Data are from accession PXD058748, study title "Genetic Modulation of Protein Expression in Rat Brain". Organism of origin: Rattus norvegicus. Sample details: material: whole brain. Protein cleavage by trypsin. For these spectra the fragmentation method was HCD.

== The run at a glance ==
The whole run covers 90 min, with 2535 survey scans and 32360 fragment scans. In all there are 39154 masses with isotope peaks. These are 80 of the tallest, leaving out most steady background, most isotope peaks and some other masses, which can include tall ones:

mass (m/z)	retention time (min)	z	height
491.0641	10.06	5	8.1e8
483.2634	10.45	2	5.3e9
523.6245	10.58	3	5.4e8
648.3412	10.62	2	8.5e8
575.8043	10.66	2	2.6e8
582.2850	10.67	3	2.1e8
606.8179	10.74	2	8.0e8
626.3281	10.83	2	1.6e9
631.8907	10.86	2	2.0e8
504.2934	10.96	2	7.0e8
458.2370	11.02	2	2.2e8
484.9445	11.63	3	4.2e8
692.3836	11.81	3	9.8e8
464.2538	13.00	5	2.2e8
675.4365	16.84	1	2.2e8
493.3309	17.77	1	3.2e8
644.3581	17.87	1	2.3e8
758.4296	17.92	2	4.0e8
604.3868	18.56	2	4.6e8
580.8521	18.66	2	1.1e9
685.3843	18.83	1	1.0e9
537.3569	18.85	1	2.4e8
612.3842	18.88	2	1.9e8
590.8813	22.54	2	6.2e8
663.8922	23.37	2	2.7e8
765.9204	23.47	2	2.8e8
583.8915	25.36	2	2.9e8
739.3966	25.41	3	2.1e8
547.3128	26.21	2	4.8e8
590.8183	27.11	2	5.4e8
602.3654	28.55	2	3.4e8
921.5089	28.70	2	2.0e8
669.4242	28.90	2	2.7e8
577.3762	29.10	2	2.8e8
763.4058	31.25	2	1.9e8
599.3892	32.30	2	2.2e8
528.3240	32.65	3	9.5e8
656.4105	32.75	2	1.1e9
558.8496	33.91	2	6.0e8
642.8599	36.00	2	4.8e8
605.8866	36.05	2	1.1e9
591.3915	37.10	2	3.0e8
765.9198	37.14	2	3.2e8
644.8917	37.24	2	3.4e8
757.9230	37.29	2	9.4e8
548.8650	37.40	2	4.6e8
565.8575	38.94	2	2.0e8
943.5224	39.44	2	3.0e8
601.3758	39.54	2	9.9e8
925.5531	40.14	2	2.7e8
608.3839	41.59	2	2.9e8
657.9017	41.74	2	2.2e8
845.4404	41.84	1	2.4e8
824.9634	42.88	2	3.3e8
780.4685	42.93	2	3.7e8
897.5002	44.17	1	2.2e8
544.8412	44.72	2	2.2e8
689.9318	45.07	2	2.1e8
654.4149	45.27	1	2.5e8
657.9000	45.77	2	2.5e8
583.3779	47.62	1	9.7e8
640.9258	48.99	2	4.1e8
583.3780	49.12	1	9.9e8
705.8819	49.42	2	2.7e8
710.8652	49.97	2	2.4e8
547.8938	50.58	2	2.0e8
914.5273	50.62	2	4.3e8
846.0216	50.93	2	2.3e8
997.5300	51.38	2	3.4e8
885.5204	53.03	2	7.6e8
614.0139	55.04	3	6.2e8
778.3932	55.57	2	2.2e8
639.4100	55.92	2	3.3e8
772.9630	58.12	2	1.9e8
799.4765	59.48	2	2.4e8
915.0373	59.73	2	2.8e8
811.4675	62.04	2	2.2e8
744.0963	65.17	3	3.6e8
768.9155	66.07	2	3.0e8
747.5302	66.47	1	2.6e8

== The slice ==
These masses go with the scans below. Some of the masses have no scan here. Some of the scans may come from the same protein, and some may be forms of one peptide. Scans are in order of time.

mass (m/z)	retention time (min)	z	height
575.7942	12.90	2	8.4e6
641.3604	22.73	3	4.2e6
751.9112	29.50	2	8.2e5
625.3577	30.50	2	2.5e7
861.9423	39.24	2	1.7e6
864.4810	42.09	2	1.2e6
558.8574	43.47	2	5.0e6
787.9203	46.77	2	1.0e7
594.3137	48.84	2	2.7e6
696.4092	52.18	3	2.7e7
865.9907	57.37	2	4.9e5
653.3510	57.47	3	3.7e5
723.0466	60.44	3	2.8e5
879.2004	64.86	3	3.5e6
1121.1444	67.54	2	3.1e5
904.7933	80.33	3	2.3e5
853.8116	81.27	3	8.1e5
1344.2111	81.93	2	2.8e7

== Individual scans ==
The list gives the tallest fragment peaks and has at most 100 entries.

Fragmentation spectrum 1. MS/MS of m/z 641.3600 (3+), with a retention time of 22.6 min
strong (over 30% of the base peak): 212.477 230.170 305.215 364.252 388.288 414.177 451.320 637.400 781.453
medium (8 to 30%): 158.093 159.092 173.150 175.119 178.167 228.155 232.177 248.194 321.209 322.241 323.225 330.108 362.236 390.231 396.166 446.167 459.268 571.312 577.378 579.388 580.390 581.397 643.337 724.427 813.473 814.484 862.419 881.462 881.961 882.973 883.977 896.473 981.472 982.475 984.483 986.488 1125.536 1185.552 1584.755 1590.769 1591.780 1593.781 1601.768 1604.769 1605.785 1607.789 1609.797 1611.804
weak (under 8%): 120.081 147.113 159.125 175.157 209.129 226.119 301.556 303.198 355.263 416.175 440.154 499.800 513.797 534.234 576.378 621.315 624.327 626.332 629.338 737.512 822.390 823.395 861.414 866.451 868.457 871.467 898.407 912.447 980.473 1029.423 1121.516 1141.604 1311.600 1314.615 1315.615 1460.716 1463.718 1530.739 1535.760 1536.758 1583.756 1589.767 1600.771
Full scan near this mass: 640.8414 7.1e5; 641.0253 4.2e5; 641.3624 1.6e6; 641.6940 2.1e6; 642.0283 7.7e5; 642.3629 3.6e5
Identified fragments:
451.320 → y1 +K(+304.21)
637.400 → y2 +W
724.427 → y3 +S
781.453 → y4 +G
896.473 → y5 +D
1185.552 → y7 +C(+57.02)E
737.512 → b1 +(+304.21)-K(+304.21)
513.797 → b3++ +C(+57.02)E
1141.604 → b4 +D
571.312 → b4++
643.337 → b6++ +GS
159.092 → Imm-W
305.215 → whole tag
Possible peptides:
  (+304.21)-K(+304.21)C(+57.02)EDGSWK(+304.21) (0.99)

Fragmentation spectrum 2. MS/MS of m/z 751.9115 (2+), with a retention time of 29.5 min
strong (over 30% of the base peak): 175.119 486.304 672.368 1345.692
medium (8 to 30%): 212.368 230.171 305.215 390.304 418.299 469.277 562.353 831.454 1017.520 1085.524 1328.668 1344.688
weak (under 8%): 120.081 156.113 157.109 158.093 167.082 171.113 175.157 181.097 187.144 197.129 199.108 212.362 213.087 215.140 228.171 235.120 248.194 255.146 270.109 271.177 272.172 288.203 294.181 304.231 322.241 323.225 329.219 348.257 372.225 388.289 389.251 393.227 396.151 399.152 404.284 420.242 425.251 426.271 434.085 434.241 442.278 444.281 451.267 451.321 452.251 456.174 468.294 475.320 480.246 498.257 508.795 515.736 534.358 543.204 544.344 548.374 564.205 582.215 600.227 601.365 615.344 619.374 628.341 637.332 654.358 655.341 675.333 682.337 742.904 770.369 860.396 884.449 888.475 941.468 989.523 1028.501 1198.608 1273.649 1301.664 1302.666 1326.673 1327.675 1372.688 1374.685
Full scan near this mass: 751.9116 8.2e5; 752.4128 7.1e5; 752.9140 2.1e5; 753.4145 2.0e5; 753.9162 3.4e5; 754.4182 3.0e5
Identified fragments:
175.119 → y1 +R
288.203 → y2 +I
389.251 → y3 +T
486.304 → y4 +P
615.344 → y5 +E
672.368 → y6 +G
884.449 → y8 +PD
941.468 → y9 +G
1028.501 → y10 +S
1085.524 → y11 +G
418.299 → b1 +(+304.21)-L
475.320 → b2 +G
562.353 → b3 +S
619.374 → b4 +G
831.454 → b6 +PD
888.475 → b7 +G
1017.520 → b8 +E
157.109 → y1-H2O
158.093 → y1-NH3
271.177 → y2-NH3
372.225 → y3-NH3
468.294 → y4-H2O
469.277 → y4-NH3
654.358 → y6-H2O
655.341 → y6-NH3
770.369 → y7-NH3
544.344 → b3-H2O
601.365 → b4-H2O
390.304 → a1
534.358 → a3
989.523 → a8
742.904 → prec-H2O++
171.113 → PT-CO internal
181.097 → PT-H2O internal
187.144 → TI-CO internal
197.129 → TI-H2O internal
199.108 → PT internal
213.087 → PD internal
215.140 → TI internal
270.109 → GPD internal
399.152 → PDGE internal
305.215 → whole tag
Possible peptides:
  (+304.21)-LGSGPDGEPTIR (0.99)

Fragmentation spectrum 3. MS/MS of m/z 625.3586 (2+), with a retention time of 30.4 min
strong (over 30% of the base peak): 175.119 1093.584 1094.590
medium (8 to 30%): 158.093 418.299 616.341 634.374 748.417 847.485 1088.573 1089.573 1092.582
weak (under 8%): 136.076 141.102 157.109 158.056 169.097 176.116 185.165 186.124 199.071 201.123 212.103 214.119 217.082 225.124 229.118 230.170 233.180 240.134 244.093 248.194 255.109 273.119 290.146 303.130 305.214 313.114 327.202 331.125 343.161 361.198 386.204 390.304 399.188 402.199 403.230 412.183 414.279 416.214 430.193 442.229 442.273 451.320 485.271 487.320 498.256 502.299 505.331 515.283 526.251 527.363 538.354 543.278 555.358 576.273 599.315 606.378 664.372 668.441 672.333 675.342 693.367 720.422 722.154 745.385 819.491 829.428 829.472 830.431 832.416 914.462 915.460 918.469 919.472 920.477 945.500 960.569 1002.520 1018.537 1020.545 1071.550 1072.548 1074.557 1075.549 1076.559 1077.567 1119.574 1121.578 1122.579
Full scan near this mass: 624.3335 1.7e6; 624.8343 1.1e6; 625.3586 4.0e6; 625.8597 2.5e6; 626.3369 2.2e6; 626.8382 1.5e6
Identified fragments:
175.119 → y1 +R
290.146 → y2 +D
403.230 → y3 +I
502.299 → y4 +V
616.341 → y5 +N
745.385 → y6 +E
832.416 → y7 +S
418.299 → b1 +(+304.21)-L
505.331 → b2 +S
634.374 → b3 +E
748.417 → b4 +N
847.485 → b5 +V
960.569 → b6 +I
157.109 → y1-H2O
158.093 → y1-NH3
273.119 → y2-NH3
386.204 → y3-NH3
485.271 → y4-NH3
599.315 → y5-NH3
487.320 → b2-H2O
829.472 → b5-H2O
390.304 → a1
606.378 → a3
720.422 → a4
819.491 → a5
186.124 → NV-CO internal
199.071 → SE-H2O internal
201.123 → ID-CO internal
214.119 → NV internal
217.082 → SE internal
229.118 → ID internal
244.093 → EN internal
313.114 → SEN-H2O internal
327.202 → NVI internal
331.125 → SEN internal
343.161 → ENV internal
430.193 → SENV internal
442.229 → NVID internal
305.214 → whole tag
Possible peptides:
  (+304.21)-LSENVIDR (0.99)

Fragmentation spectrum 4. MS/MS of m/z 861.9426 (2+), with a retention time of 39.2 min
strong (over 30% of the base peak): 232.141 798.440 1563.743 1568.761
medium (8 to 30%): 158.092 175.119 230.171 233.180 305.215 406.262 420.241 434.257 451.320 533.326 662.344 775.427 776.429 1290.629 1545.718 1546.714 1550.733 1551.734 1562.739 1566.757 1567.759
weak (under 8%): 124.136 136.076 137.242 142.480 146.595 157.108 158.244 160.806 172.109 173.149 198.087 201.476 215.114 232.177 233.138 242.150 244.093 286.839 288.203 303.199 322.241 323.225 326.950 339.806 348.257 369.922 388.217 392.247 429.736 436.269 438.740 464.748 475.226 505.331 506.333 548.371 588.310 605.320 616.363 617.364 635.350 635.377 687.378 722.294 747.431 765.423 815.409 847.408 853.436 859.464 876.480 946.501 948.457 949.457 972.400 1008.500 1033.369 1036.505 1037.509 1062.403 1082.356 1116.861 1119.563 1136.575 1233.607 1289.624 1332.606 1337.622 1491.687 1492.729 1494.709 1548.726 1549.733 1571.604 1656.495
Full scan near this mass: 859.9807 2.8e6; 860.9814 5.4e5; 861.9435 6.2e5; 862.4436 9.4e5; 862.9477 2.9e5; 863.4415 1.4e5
Identified fragments:
175.119 → y1 +R
232.141 → y2 +G
475.226 → y4 +QD
588.310 → y5 +L
687.378 → y6 +V
847.408 → y7 +C(+57.02)
948.457 → y8 +T
1289.624 → y13
434.257 → b1 +(+304.21)-E
605.320 → b4 +GGG
662.344 → b5 +G
775.427 → b6 +I
876.480 → b7 +T
1036.505 → b8 +C(+57.02)
157.108 → y1-H2O
158.092 → y1-NH3
215.114 → y2-NH3
406.262 → a1
747.431 → a6
853.436 → prec-NH3++
305.215 → whole tag
949.457 → y8 isotope
Possible peptides:
  (+304.21)-EGGGGITC(+57.02)VLQDGR (0.99)

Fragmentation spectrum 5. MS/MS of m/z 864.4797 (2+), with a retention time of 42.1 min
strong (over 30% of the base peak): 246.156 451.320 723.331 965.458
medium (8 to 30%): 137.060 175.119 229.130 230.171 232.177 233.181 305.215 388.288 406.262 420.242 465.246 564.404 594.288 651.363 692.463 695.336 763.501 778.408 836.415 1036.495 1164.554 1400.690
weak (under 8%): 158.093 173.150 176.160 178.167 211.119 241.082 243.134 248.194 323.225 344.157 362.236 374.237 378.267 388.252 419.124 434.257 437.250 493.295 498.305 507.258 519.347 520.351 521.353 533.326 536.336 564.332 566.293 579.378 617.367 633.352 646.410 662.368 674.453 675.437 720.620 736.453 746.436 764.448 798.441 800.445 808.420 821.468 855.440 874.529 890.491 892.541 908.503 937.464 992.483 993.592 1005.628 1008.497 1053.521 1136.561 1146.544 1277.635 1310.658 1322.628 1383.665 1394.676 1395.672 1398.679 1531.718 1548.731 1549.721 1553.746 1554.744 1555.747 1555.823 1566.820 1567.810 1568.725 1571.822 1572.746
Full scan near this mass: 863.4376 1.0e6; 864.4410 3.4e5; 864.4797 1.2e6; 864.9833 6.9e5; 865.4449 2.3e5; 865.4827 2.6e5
Identified fragments:
451.320 → y1 +K(+304.21)
564.404 → y2 +L
692.463 → y3 +Q
763.501 → y4 +A
892.541 → y5 +E
1005.628 → y6 +L
465.246 → b1 +(+304.21)-C(+57.02)
594.288 → b2 +E
723.331 → b3 +E
836.415 → b4 +L
965.458 → b5 +E
1036.495 → b6 +A
1164.554 → b7 +Q
1277.635 → b8 +L
674.453 → y3-H2O
675.437 → y3-NH3
874.529 → y5-H2O
1146.544 → b7-H2O
437.250 → a1
566.293 → a2
695.336 → a3
808.420 → a4
937.464 → a5
1008.497 → a6
1136.561 → a7
305.215 → whole tag
Possible peptides:
  (+304.21)-C(+57.02)EELEAQLK(+304.21) (0.99)

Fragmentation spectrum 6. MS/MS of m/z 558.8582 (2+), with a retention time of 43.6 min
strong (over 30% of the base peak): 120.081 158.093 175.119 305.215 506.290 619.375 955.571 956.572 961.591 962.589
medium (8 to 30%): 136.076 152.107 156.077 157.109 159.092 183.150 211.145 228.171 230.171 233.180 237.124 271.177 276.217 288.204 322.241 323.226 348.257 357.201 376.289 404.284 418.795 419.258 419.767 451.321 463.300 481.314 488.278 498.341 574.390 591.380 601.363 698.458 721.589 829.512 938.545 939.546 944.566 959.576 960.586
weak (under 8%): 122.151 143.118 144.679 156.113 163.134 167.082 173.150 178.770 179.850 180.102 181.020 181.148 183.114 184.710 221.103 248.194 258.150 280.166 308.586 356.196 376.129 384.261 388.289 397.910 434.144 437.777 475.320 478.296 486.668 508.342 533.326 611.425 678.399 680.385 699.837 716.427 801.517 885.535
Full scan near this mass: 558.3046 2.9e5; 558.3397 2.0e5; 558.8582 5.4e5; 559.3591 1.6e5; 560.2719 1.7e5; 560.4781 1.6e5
Identified fragments:
175.119 → y1 +R
288.204 → y2 +L
498.341 → y4 +PL
611.425 → y5 +L
698.458 → y6 +S
419.258 → b2 +(+304.21)-GG
506.290 → b3 +S
619.375 → b4 +L
716.427 → b5 +P
829.512 → b6 +L
157.109 → y1-H2O
158.093 → y1-NH3
271.177 → y2-NH3
384.261 → y3-NH3
481.314 → y4-NH3
488.278 → b3-H2O
601.363 → b4-H2O
478.296 → a3
591.380 → a4
801.517 → a6
305.215 → whole tag
Possible peptides:
  (+304.21)-GGSLPLLR (0.85)

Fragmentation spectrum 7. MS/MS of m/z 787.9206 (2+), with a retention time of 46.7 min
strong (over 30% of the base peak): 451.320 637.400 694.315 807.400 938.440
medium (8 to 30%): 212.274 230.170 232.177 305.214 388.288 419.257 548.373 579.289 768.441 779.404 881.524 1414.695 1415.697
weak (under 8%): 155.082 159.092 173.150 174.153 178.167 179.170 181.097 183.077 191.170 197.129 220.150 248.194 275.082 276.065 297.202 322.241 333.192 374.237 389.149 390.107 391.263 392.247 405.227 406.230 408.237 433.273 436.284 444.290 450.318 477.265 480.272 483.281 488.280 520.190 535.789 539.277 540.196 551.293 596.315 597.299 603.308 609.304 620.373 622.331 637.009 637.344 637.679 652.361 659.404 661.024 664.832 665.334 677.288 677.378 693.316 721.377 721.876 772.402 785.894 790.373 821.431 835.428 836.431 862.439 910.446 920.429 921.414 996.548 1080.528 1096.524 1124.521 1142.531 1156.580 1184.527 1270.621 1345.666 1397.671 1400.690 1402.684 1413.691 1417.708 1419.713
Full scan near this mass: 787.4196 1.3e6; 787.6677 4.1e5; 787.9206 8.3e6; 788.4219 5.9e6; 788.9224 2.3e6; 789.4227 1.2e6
Identified fragments:
451.320 → y1 +K(+304.21)
637.400 → y2 +W
768.441 → y3 +M
881.524 → y4 +L
996.548 → y5 +D
1156.580 → y6 +C(+57.02)
419.257 → b1 +(+304.21)-N
579.289 → b2 +C(+57.02)
694.315 → b3 +D
807.400 → b4 +L
938.440 → b5 +M
1124.521 → b6 +W
620.373 → y2-NH3
677.288 → b3-NH3
790.373 → b4-NH3
920.429 → b5-H2O
921.414 → b5-NH3
391.263 → a1
551.293 → a2
910.446 → a5
1096.524 → a6
779.404 → prec-NH3++
276.065 → C(+57.02)D internal
389.149 → C(+57.02)DL internal
520.190 → C(+57.02)DLM internal
159.092 → Imm-W
305.214 → whole tag
Possible peptides:
  (+304.21)-NC(+57.02)DLMWK(+304.21) (0.99)

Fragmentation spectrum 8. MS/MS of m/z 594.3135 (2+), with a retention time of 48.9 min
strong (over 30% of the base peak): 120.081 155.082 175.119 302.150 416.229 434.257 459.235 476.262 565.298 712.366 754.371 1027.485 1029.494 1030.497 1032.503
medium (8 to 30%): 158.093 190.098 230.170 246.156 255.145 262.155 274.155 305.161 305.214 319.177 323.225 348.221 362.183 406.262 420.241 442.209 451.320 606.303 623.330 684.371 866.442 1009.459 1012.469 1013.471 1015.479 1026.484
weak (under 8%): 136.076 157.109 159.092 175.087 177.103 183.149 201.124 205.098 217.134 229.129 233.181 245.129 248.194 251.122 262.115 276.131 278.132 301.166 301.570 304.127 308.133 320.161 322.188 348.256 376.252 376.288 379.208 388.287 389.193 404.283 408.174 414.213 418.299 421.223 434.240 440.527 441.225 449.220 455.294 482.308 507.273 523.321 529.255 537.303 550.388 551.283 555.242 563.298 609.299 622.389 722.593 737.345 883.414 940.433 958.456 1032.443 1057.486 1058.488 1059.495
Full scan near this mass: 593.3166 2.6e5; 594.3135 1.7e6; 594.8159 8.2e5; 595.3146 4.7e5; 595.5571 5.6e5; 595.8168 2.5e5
Identified fragments:
175.119 → y1 +R
322.188 → y2 +F
379.208 → y3 +G
476.262 → y4 +P
623.330 → y5 +F
754.371 → y6 +M
434.257 → b1 +(+304.21)-E
565.298 → b2 +M
712.366 → b3 +F
866.442 → b5 +PG
157.109 → y1-H2O
158.093 → y1-NH3
305.161 → y2-NH3
362.183 → y3-NH3
459.235 → y4-NH3
606.303 → y5-NH3
737.345 → y6-NH3
406.262 → a1
537.303 → a2
684.371 → a3
155.082 → PG internal
177.103 → GF-CO internal
205.098 → GF internal
217.134 → FP-CO internal
245.129 → FP internal
302.150 → FPG internal
449.220 → FPGF internal
120.081 → Imm-F
305.214 → whole tag
Possible peptides:
  (+304.21)-EMFPGFR (0.99)

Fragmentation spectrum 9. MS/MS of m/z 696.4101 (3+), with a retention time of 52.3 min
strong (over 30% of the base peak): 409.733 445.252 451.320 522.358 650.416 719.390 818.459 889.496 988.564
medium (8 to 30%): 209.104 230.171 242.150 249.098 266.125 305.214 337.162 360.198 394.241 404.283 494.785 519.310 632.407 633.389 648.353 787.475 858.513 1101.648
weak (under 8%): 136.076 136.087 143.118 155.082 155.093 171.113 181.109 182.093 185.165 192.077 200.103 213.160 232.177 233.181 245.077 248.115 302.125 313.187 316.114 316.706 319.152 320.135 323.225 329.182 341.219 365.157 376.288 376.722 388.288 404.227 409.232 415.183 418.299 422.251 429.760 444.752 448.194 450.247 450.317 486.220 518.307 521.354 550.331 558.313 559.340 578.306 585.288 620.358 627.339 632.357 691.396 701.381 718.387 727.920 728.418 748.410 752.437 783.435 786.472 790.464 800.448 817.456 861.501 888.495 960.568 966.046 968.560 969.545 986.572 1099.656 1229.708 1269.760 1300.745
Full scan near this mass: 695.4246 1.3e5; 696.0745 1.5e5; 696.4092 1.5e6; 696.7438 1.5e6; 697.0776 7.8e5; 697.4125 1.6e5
Identified fragments:
451.320 → y1 +K(+304.21)
522.358 → y2 +A
650.416 → y3 +Q
787.475 → y4 +H
394.241 → y4++
858.513 → y5 +A
429.760 → y5++
986.572 → y6 +Q
1099.656 → y7 +L
550.331 → y7++
1269.760 → y9 +AV
404.283 → b1 +(+304.21)-V
519.310 → b2 +D
648.353 → b3 +E
719.390 → b4 +A
818.459 → b5 +V
889.496 → b6 +A
988.564 → b7 +V
1101.648 → b8 +L
1229.708 → b9 +Q
1300.745 → b10 +A
783.435 → b12++ +HQ
632.407 → y3-H2O
633.389 → y3-NH3
969.545 → y6-NH3
701.381 → b4-H2O
800.448 → b5-H2O
376.288 → a1
620.358 → a3
691.396 → a4
790.464 → a5
861.501 → a6
960.568 → a7
143.118 → AV-CO internal
171.113 → AV internal
181.109 → AH-CO internal
185.165 → VL-CO internal
200.103 → QA internal
209.104 → AH internal
213.160 → VL internal
242.150 → LQ internal
245.077 → DE internal
266.125 → HQ internal
313.187 → LQA internal
316.114 → DEA internal
337.162 → QAH internal
341.219 → VLQ internal
415.183 → DEAV internal
450.247 → LQAH internal
305.214 → whole tag
Possible peptides:
  (+304.21)-VDEAVAVLQAHQAK(+304.21) (0.99)

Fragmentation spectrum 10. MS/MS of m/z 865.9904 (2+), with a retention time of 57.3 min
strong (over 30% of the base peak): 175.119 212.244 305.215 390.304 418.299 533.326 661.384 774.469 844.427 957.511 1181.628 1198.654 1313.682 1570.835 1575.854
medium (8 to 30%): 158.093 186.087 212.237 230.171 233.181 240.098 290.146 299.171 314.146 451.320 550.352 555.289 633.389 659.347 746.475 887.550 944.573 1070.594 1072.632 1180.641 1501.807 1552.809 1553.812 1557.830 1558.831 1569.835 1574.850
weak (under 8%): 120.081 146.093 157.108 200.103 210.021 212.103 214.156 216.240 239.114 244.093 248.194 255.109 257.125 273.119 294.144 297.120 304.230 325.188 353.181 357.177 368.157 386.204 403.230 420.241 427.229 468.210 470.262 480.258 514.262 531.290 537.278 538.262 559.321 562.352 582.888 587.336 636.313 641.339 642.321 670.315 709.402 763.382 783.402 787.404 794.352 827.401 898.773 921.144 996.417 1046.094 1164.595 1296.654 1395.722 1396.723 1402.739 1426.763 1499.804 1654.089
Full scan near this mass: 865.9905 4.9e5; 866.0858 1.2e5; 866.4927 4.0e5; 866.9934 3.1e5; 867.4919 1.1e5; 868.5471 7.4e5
Identified fragments:
175.119 → y1 +R
290.146 → y2 +D
403.230 → y3 +L
531.290 → y4 +Q
659.347 → y5 +Q
787.404 → y6 +Q
844.427 → y7 +G
957.511 → y8 +L
1070.594 → y9 +L
1198.654 → y10 +Q
1313.682 → y11 +D
418.299 → b1 +(+304.21)-L
533.326 → b2 +D
661.384 → b3 +Q
774.469 → b4 +L
887.550 → b5 +L
944.573 → b6 +G
1072.632 → b7 +Q
157.108 → y1-H2O
158.093 → y1-NH3
273.119 → y2-NH3
386.204 → y3-NH3
514.262 → y4-NH3
641.339 → y5-H2O
642.321 → y5-NH3
827.401 → y7-NH3
1180.641 → y10-H2O
1181.628 → y10-NH3
1296.654 → y11-NH3
390.304 → a1
633.389 → a3
746.475 → a4
186.087 → GQ internal
244.093 → DQ internal
257.125 → QQ internal
299.171 → LGQ internal
314.146 → GQQ internal
357.177 → DQL internal
427.229 → LGQQ internal
470.262 → DQLL internal
305.215 → whole tag
Possible peptides:
  (+304.21)-LDQLLGQQQLDR (0.50)
  (+304.21)-LDQILGQQQLDR (0.50)

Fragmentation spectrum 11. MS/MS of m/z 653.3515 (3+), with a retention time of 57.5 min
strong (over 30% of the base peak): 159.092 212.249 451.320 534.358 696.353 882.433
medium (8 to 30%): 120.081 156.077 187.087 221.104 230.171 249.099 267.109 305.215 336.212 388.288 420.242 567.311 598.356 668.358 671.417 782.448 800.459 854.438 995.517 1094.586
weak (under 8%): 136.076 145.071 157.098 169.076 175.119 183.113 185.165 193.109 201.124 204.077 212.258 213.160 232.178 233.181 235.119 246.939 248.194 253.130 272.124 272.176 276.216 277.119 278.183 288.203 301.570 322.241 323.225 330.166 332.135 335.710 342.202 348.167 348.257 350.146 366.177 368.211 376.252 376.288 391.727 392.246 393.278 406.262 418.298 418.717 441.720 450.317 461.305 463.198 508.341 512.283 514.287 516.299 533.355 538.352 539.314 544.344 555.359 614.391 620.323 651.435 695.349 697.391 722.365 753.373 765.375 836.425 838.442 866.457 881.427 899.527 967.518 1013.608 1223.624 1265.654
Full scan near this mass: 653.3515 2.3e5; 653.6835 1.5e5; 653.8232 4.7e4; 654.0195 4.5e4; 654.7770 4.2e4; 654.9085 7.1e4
Identified fragments:
451.320 → y1 +K(+304.21)
598.356 → y2 +M(+15.99)
368.211 → y3++ +H
420.242 → b1 +(+304.21)-D
567.311 → b2 +F
696.353 → b3 +E
882.433 → b4 +W
995.517 → b5 +I
1094.586 → b6 +V
1223.624 → b7 +E
534.358 → y2-CH4SO
671.417 → y3-CH4SO
336.212 → y3-CH4SO++
800.459 → y4-CH4SO
899.527 → y5-CH4SO
392.246 → a1
539.314 → a2
668.358 → a3
854.438 → a4
967.518 → a5
185.165 → IV-CO internal
213.160 → IV internal
249.099 → EH-H2O internal
267.109 → EH internal
277.119 → FE internal
342.202 → IVE internal
348.167 → VEH-H2O internal
366.177 → VEH internal
463.198 → FEW internal
120.081 → Imm-F
159.092 → Imm-W
305.215 → whole tag
Possible peptides:
  (+304.21)-DFEWIVEHM(+15.99)K(+304.21) (0.99)

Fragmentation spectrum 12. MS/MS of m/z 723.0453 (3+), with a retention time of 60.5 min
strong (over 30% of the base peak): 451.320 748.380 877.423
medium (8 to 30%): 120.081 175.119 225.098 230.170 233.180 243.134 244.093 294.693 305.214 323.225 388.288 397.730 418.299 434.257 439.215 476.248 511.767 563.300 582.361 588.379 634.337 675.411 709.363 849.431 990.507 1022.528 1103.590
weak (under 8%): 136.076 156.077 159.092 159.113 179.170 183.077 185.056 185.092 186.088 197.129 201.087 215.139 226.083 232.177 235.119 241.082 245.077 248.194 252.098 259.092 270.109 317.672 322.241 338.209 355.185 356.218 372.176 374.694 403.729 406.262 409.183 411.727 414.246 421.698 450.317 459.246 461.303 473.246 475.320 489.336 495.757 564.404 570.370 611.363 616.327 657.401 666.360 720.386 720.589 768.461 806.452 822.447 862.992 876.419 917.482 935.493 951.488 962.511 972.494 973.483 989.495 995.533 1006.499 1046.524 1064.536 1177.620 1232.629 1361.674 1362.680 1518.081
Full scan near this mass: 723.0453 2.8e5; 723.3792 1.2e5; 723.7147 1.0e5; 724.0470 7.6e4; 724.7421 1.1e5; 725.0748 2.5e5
Identified fragments:
451.320 → y1 +K(+304.21)
588.379 → y2 +H
294.693 → y2++
675.411 → y3 +S
338.209 → y3++
806.452 → y4 +M
403.729 → y4++
935.493 → y5 +E
1064.536 → y6 +E
1177.620 → y7 +L
434.257 → b1 +(+304.21)-E
563.300 → b2 +E
634.337 → b3 +A
748.380 → b4 +N
877.423 → b5 +E
990.507 → b6 +I
1103.590 → b7 +L
1232.629 → b8 +E
1361.674 → b9 +E
570.370 → y2-H2O
657.401 → y3-H2O
917.482 → y5-H2O
459.246 → y5-H2O++
1046.524 → y6-H2O
616.327 → b3-H2O
972.494 → b6-H2O
973.483 → b6-NH3
406.262 → a1
720.386 → a4
849.431 → a5
962.511 → a6
183.077 → EA-H2O internal
186.088 → AN internal
201.087 → EA internal
215.139 → EI-CO internal
225.098 → SH internal
226.083 → NE-H2O internal
241.082 → EE-H2O internal
243.134 → EI internal
244.093 → NE internal
259.092 → EE internal
356.218 → EIL internal
372.176 → LEE internal
305.214 → whole tag
1362.680 → b9 isotope
Possible peptides:
  (+304.21)-EEANEILEEMSHK(+304.21) (0.99)

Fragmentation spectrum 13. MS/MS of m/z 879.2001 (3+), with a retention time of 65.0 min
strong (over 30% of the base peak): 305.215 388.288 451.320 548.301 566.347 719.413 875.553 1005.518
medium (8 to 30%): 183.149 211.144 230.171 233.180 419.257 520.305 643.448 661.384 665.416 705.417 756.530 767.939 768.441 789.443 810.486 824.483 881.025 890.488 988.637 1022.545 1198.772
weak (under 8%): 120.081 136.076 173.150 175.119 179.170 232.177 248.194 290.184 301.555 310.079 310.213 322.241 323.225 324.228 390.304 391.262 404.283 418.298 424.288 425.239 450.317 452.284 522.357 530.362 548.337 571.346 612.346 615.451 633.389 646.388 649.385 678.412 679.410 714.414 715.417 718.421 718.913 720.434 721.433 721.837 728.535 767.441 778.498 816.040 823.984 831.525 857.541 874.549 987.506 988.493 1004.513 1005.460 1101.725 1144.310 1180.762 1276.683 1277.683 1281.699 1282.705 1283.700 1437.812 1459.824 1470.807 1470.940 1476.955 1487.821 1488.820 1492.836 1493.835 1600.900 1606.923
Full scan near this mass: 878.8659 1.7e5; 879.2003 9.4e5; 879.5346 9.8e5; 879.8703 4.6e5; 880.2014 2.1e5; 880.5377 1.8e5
Identified fragments:
451.320 → y1 +K(+304.21)
566.347 → y2 +D
665.416 → y3 +V
778.498 → y4 +L
875.553 → y5 +P
988.637 → y6 +I
1101.725 → y7 +I
1198.772 → y8 +P
816.040 → y9++ +K(+304.21)
419.257 → b1 +(+304.21)-N
548.301 → b2 +E
661.384 → b3 +L
789.443 → b4 +Q
890.488 → b5 +T
1005.518 → b6 +D
1437.812 → b7 +K(+304.21)
719.413 → b7++
767.939 → b8++ +P
824.483 → b9++ +I
881.025 → b10++ +I
548.337 → y2-H2O
857.541 → y5-H2O
1180.762 → y8-H2O
987.506 → b6-H2O
988.493 → b6-NH3
391.262 → a1
520.305 → a2
633.389 → a3
183.149 → PI-CO internal
211.144 → PI internal
310.213 → PLV internal
324.228 → PII internal
425.239 → PLVD internal
530.362 → K(+304.21)P internal
643.448 → K(+304.21)PI internal
649.385 → TDK(+304.21) internal
756.530 → K(+304.21)PII internal
305.215 → whole tag
768.441 → b8++ isotope
Possible peptides:
  (+304.21)-NELQTDK(+304.21)PIIPLVDK(+304.21) (0.99)

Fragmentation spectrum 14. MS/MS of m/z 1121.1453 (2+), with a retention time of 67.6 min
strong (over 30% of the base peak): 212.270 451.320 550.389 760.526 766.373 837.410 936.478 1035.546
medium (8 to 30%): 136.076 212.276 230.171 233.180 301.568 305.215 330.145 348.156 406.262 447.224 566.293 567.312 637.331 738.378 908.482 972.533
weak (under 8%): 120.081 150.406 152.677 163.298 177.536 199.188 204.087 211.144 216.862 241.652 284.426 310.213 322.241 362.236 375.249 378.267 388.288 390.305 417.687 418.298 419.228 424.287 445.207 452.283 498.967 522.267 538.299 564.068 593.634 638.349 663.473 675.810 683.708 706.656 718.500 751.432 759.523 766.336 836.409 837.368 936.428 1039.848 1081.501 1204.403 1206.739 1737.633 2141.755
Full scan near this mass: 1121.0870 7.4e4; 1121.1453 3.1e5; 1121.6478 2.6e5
Identified fragments:
451.320 → y1 +K(+304.21)
550.389 → y2 +V
663.473 → y3 +I
760.526 → y4 +P
1206.739 → y8
406.262 → b1 +(+304.21)-T
566.293 → b2 +C(+57.02)
637.331 → b3 +A
766.373 → b4 +E
837.410 → b5 +A
936.478 → b6 +V
1035.546 → b7 +V
378.267 → a1
538.299 → a2
738.378 → a4
908.482 → a6
211.144 → PI internal
310.213 → VPI internal
330.145 → PSY-H2O internal
348.156 → PSY internal
447.224 → VPSY internal
136.076 → Imm-Y
305.215 → whole tag
Possible peptides:
  (+304.21)-TC(+57.02)AEAVVPSYVPIVK(+304.21) (0.99)

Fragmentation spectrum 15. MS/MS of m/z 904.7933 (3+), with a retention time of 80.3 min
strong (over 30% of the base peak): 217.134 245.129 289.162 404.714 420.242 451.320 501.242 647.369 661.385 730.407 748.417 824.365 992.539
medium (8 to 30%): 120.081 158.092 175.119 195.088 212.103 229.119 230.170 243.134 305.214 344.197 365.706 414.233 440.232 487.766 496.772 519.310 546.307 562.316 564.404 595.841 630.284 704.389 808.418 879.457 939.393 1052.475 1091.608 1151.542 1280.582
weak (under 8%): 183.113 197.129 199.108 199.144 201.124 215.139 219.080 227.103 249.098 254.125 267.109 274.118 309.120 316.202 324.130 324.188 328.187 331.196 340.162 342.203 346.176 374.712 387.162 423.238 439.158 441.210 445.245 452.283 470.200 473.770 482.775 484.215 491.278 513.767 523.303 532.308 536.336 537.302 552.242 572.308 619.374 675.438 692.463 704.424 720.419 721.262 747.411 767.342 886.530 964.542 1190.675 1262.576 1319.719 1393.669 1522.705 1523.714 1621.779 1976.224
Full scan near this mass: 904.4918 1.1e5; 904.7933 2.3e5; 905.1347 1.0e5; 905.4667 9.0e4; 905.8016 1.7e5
Identified fragments:
175.119 → y1 +R
289.162 → y3 +GG
501.242 → y5 +PD
630.284 → y6 +E
767.342 → y7 +H
824.365 → y8 +G
939.393 → y9 +D
470.200 → y9++
1052.475 → y10 +L
1151.542 → y11 +V
1280.582 → y12 +E
1393.669 → y13 +L
1522.705 → y14 +E
1621.779 → y15 +V
420.242 → b1 +(+304.21)-D
519.310 → b2 +V
647.369 → b3 +Q
748.417 → b4 +T
992.539 → b6 +PF
1091.608 → b7 +V
1190.675 → b8 +V
1319.719 → b9 +E
158.092 → y1-NH3
387.162 → y4-NH3
484.215 → y5-NH3
1262.576 → y12-H2O
730.407 → b4-H2O
619.374 → a3
720.419 → a4
964.542 → a6
195.088 → GH internal
199.108 → TP internal
199.144 → VV internal
201.124 → VE-CO internal
215.139 → EL-CO internal
217.134 → PF-CO internal
227.103 → EP internal
229.119 → VE internal
243.134 → EL internal
245.129 → PF internal
249.098 → HE-H2O internal
267.109 → HE internal
324.130 → GHE internal
328.187 → VVE internal
342.203 → VEL internal
344.197 → PFV internal
346.176 → TPF internal
439.158 → DGHE internal
445.245 → TPFV internal
572.308 → PFVVE internal
120.081 → Imm-F
305.214 → whole tag
1523.714 → y14 isotope
Possible peptides:
  (+304.21)-DVQTPFVVELEVLDGHEPDGGR (0.90)

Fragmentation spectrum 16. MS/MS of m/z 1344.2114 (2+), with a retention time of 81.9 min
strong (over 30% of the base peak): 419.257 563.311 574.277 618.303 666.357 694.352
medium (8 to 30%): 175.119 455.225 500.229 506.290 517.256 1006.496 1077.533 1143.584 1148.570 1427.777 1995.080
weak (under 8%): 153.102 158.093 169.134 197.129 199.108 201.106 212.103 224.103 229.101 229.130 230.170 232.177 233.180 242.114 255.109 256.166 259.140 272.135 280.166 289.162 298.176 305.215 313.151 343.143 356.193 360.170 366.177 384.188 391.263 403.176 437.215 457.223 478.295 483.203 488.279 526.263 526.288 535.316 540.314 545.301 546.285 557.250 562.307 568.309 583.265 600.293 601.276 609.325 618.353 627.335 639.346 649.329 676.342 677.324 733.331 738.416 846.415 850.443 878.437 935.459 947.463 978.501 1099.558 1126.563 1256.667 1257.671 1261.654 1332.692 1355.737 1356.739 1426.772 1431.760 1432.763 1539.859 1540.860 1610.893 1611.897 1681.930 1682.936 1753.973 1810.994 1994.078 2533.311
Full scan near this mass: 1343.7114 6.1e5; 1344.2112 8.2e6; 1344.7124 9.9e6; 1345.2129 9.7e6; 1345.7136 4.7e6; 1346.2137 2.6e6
Identified fragments:
175.119 → y1 +R
289.162 → y2 +N
517.256 → y4 +PM
618.303 → y5 +T
733.331 → y6 +D
846.415 → y7 +L
947.463 → y8 +T
1143.584 → y10 +PV
1256.667 → y11 +L
1355.737 → y12 +V
1426.772 → y13 +A
1539.859 → y14 +I
1610.893 → y15 +A
1681.930 → y16 +A
1994.078 → y20
419.257 → b1 +(+304.21)-N
506.290 → b2 +S
563.311 → b3 +G
694.352 → b4 +M
878.437 → b6 +PS
935.459 → b7 +G
1006.496 → b8 +A
1077.533 → b9 +A
1148.570 → b10 +A
1261.654 → b11 +I
1332.692 → b12 +A
1431.760 → b13 +V
158.093 → y1-NH3
272.135 → y2-NH3
403.176 → y3-NH3
500.229 → y4-NH3
600.293 → y5-H2O
601.276 → y5-NH3
1126.563 → y10-NH3
488.279 → b2-H2O
545.301 → b3-H2O
546.285 → b3-NH3
676.342 → b4-H2O
677.324 → b4-NH3
391.263 → a1
478.295 → a2
535.316 → a3
666.357 → a4
850.443 → a6
978.501 → a8
169.134 → PV-CO internal
197.129 → PV internal
199.108 → TP internal
201.106 → MP-CO internal
224.103 → PSG-H2O internal
229.101 → MP internal
242.114 → PSG internal
256.166 → AAI internal
280.166 → PVT-H2O internal
298.176 → PVT internal
313.151 → PSGA internal
343.143 → PMN internal
384.188 → PSGAA internal
455.225 → PSGAAA internal
526.288 → PVTLD internal
627.335 → PVTLDT internal
305.215 → whole tag
1257.671 → y11 isotope
1356.739 → y12 isotope
1432.763 → b13 isotope
1540.860 → y14 isotope
1611.897 → y15 isotope
Possible peptides:
  (+304.21)-NSGMPSGAAAIAVLPVTLDTPMNR (0.99)

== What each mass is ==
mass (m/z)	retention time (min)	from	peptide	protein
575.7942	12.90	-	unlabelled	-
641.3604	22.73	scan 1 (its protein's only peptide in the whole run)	(+304.21)-K(+304.21)C(+57.02)EDGSWK(+304.21)	Them4 (rests on one peptide)
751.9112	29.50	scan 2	(+304.21)-LGSGPDGEPTIR	Prkcg
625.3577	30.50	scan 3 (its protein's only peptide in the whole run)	(+304.21)-LSENVIDR	Chchd3 (rests on one peptide)
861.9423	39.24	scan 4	(+304.21)-EGGGGITC(+57.02)VLQDGR	Cpox
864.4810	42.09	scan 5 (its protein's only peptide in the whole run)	(+304.21)-C(+57.02)EELEAQLK(+304.21)	Ccdc92 (rests on one peptide)
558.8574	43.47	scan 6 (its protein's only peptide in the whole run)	(+304.21)-GGSLPLLR	Ick (rests on one peptide)
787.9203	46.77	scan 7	(+304.21)-NC(+57.02)DLMWK(+304.21)	Qdpr
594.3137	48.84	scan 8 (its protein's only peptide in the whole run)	(+304.21)-EMFPGFR	Snx16 (rests on one peptide)
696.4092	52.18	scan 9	(+304.21)-VDEAVAVLQAHQAK(+304.21)	Pabpc1
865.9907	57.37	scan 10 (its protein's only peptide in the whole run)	(+304.21)-LDQLLGQQQLDR (I or L uncertain)	Abcg3l1 (rests on one peptide)
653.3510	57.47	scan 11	(+304.21)-DFEWIVEHM(+15.99)K(+304.21)	Armt1
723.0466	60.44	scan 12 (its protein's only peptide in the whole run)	(+304.21)-EEANEILEEMSHK(+304.21)	Gnpat (rests on one peptide)
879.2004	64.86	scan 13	(+304.21)-NELQTDK(+304.21)PIIPLVDK(+304.21)	Armt1
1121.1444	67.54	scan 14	(+304.21)-TC(+57.02)AEAVVPSYVPIVK(+304.21)	Cpox
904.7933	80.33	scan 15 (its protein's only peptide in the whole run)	(+304.21)-DVQTPFVVELEVLDGHEPDGGR	Acot1 (rests on one peptide)
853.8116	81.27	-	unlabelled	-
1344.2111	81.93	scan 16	(+304.21)-NSGMPSGAAAIAVLPVTLDTPMNR	Qdpr

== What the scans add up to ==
- Scans 4 and 14: 2 peptides of Oxygen-dependent coproporphyrinogen-III oxidase, mitochondrial (Cpox, Q3B7D0). These scans cover residues 174-187 and 345-359 of its 443 residues.
- Scans 7 and 16: 2 peptides of Dihydropteridine reductase (Qdpr, P11348). These scans cover residues 100-106 and 165-188 of its 241 residues.
- Scans 11 and 13: 2 peptides of Damage-control phosphatase ARMT1 (Armt1, Q6AYT5). These scans cover residues 67-81 and 294-303 of its 439 residues.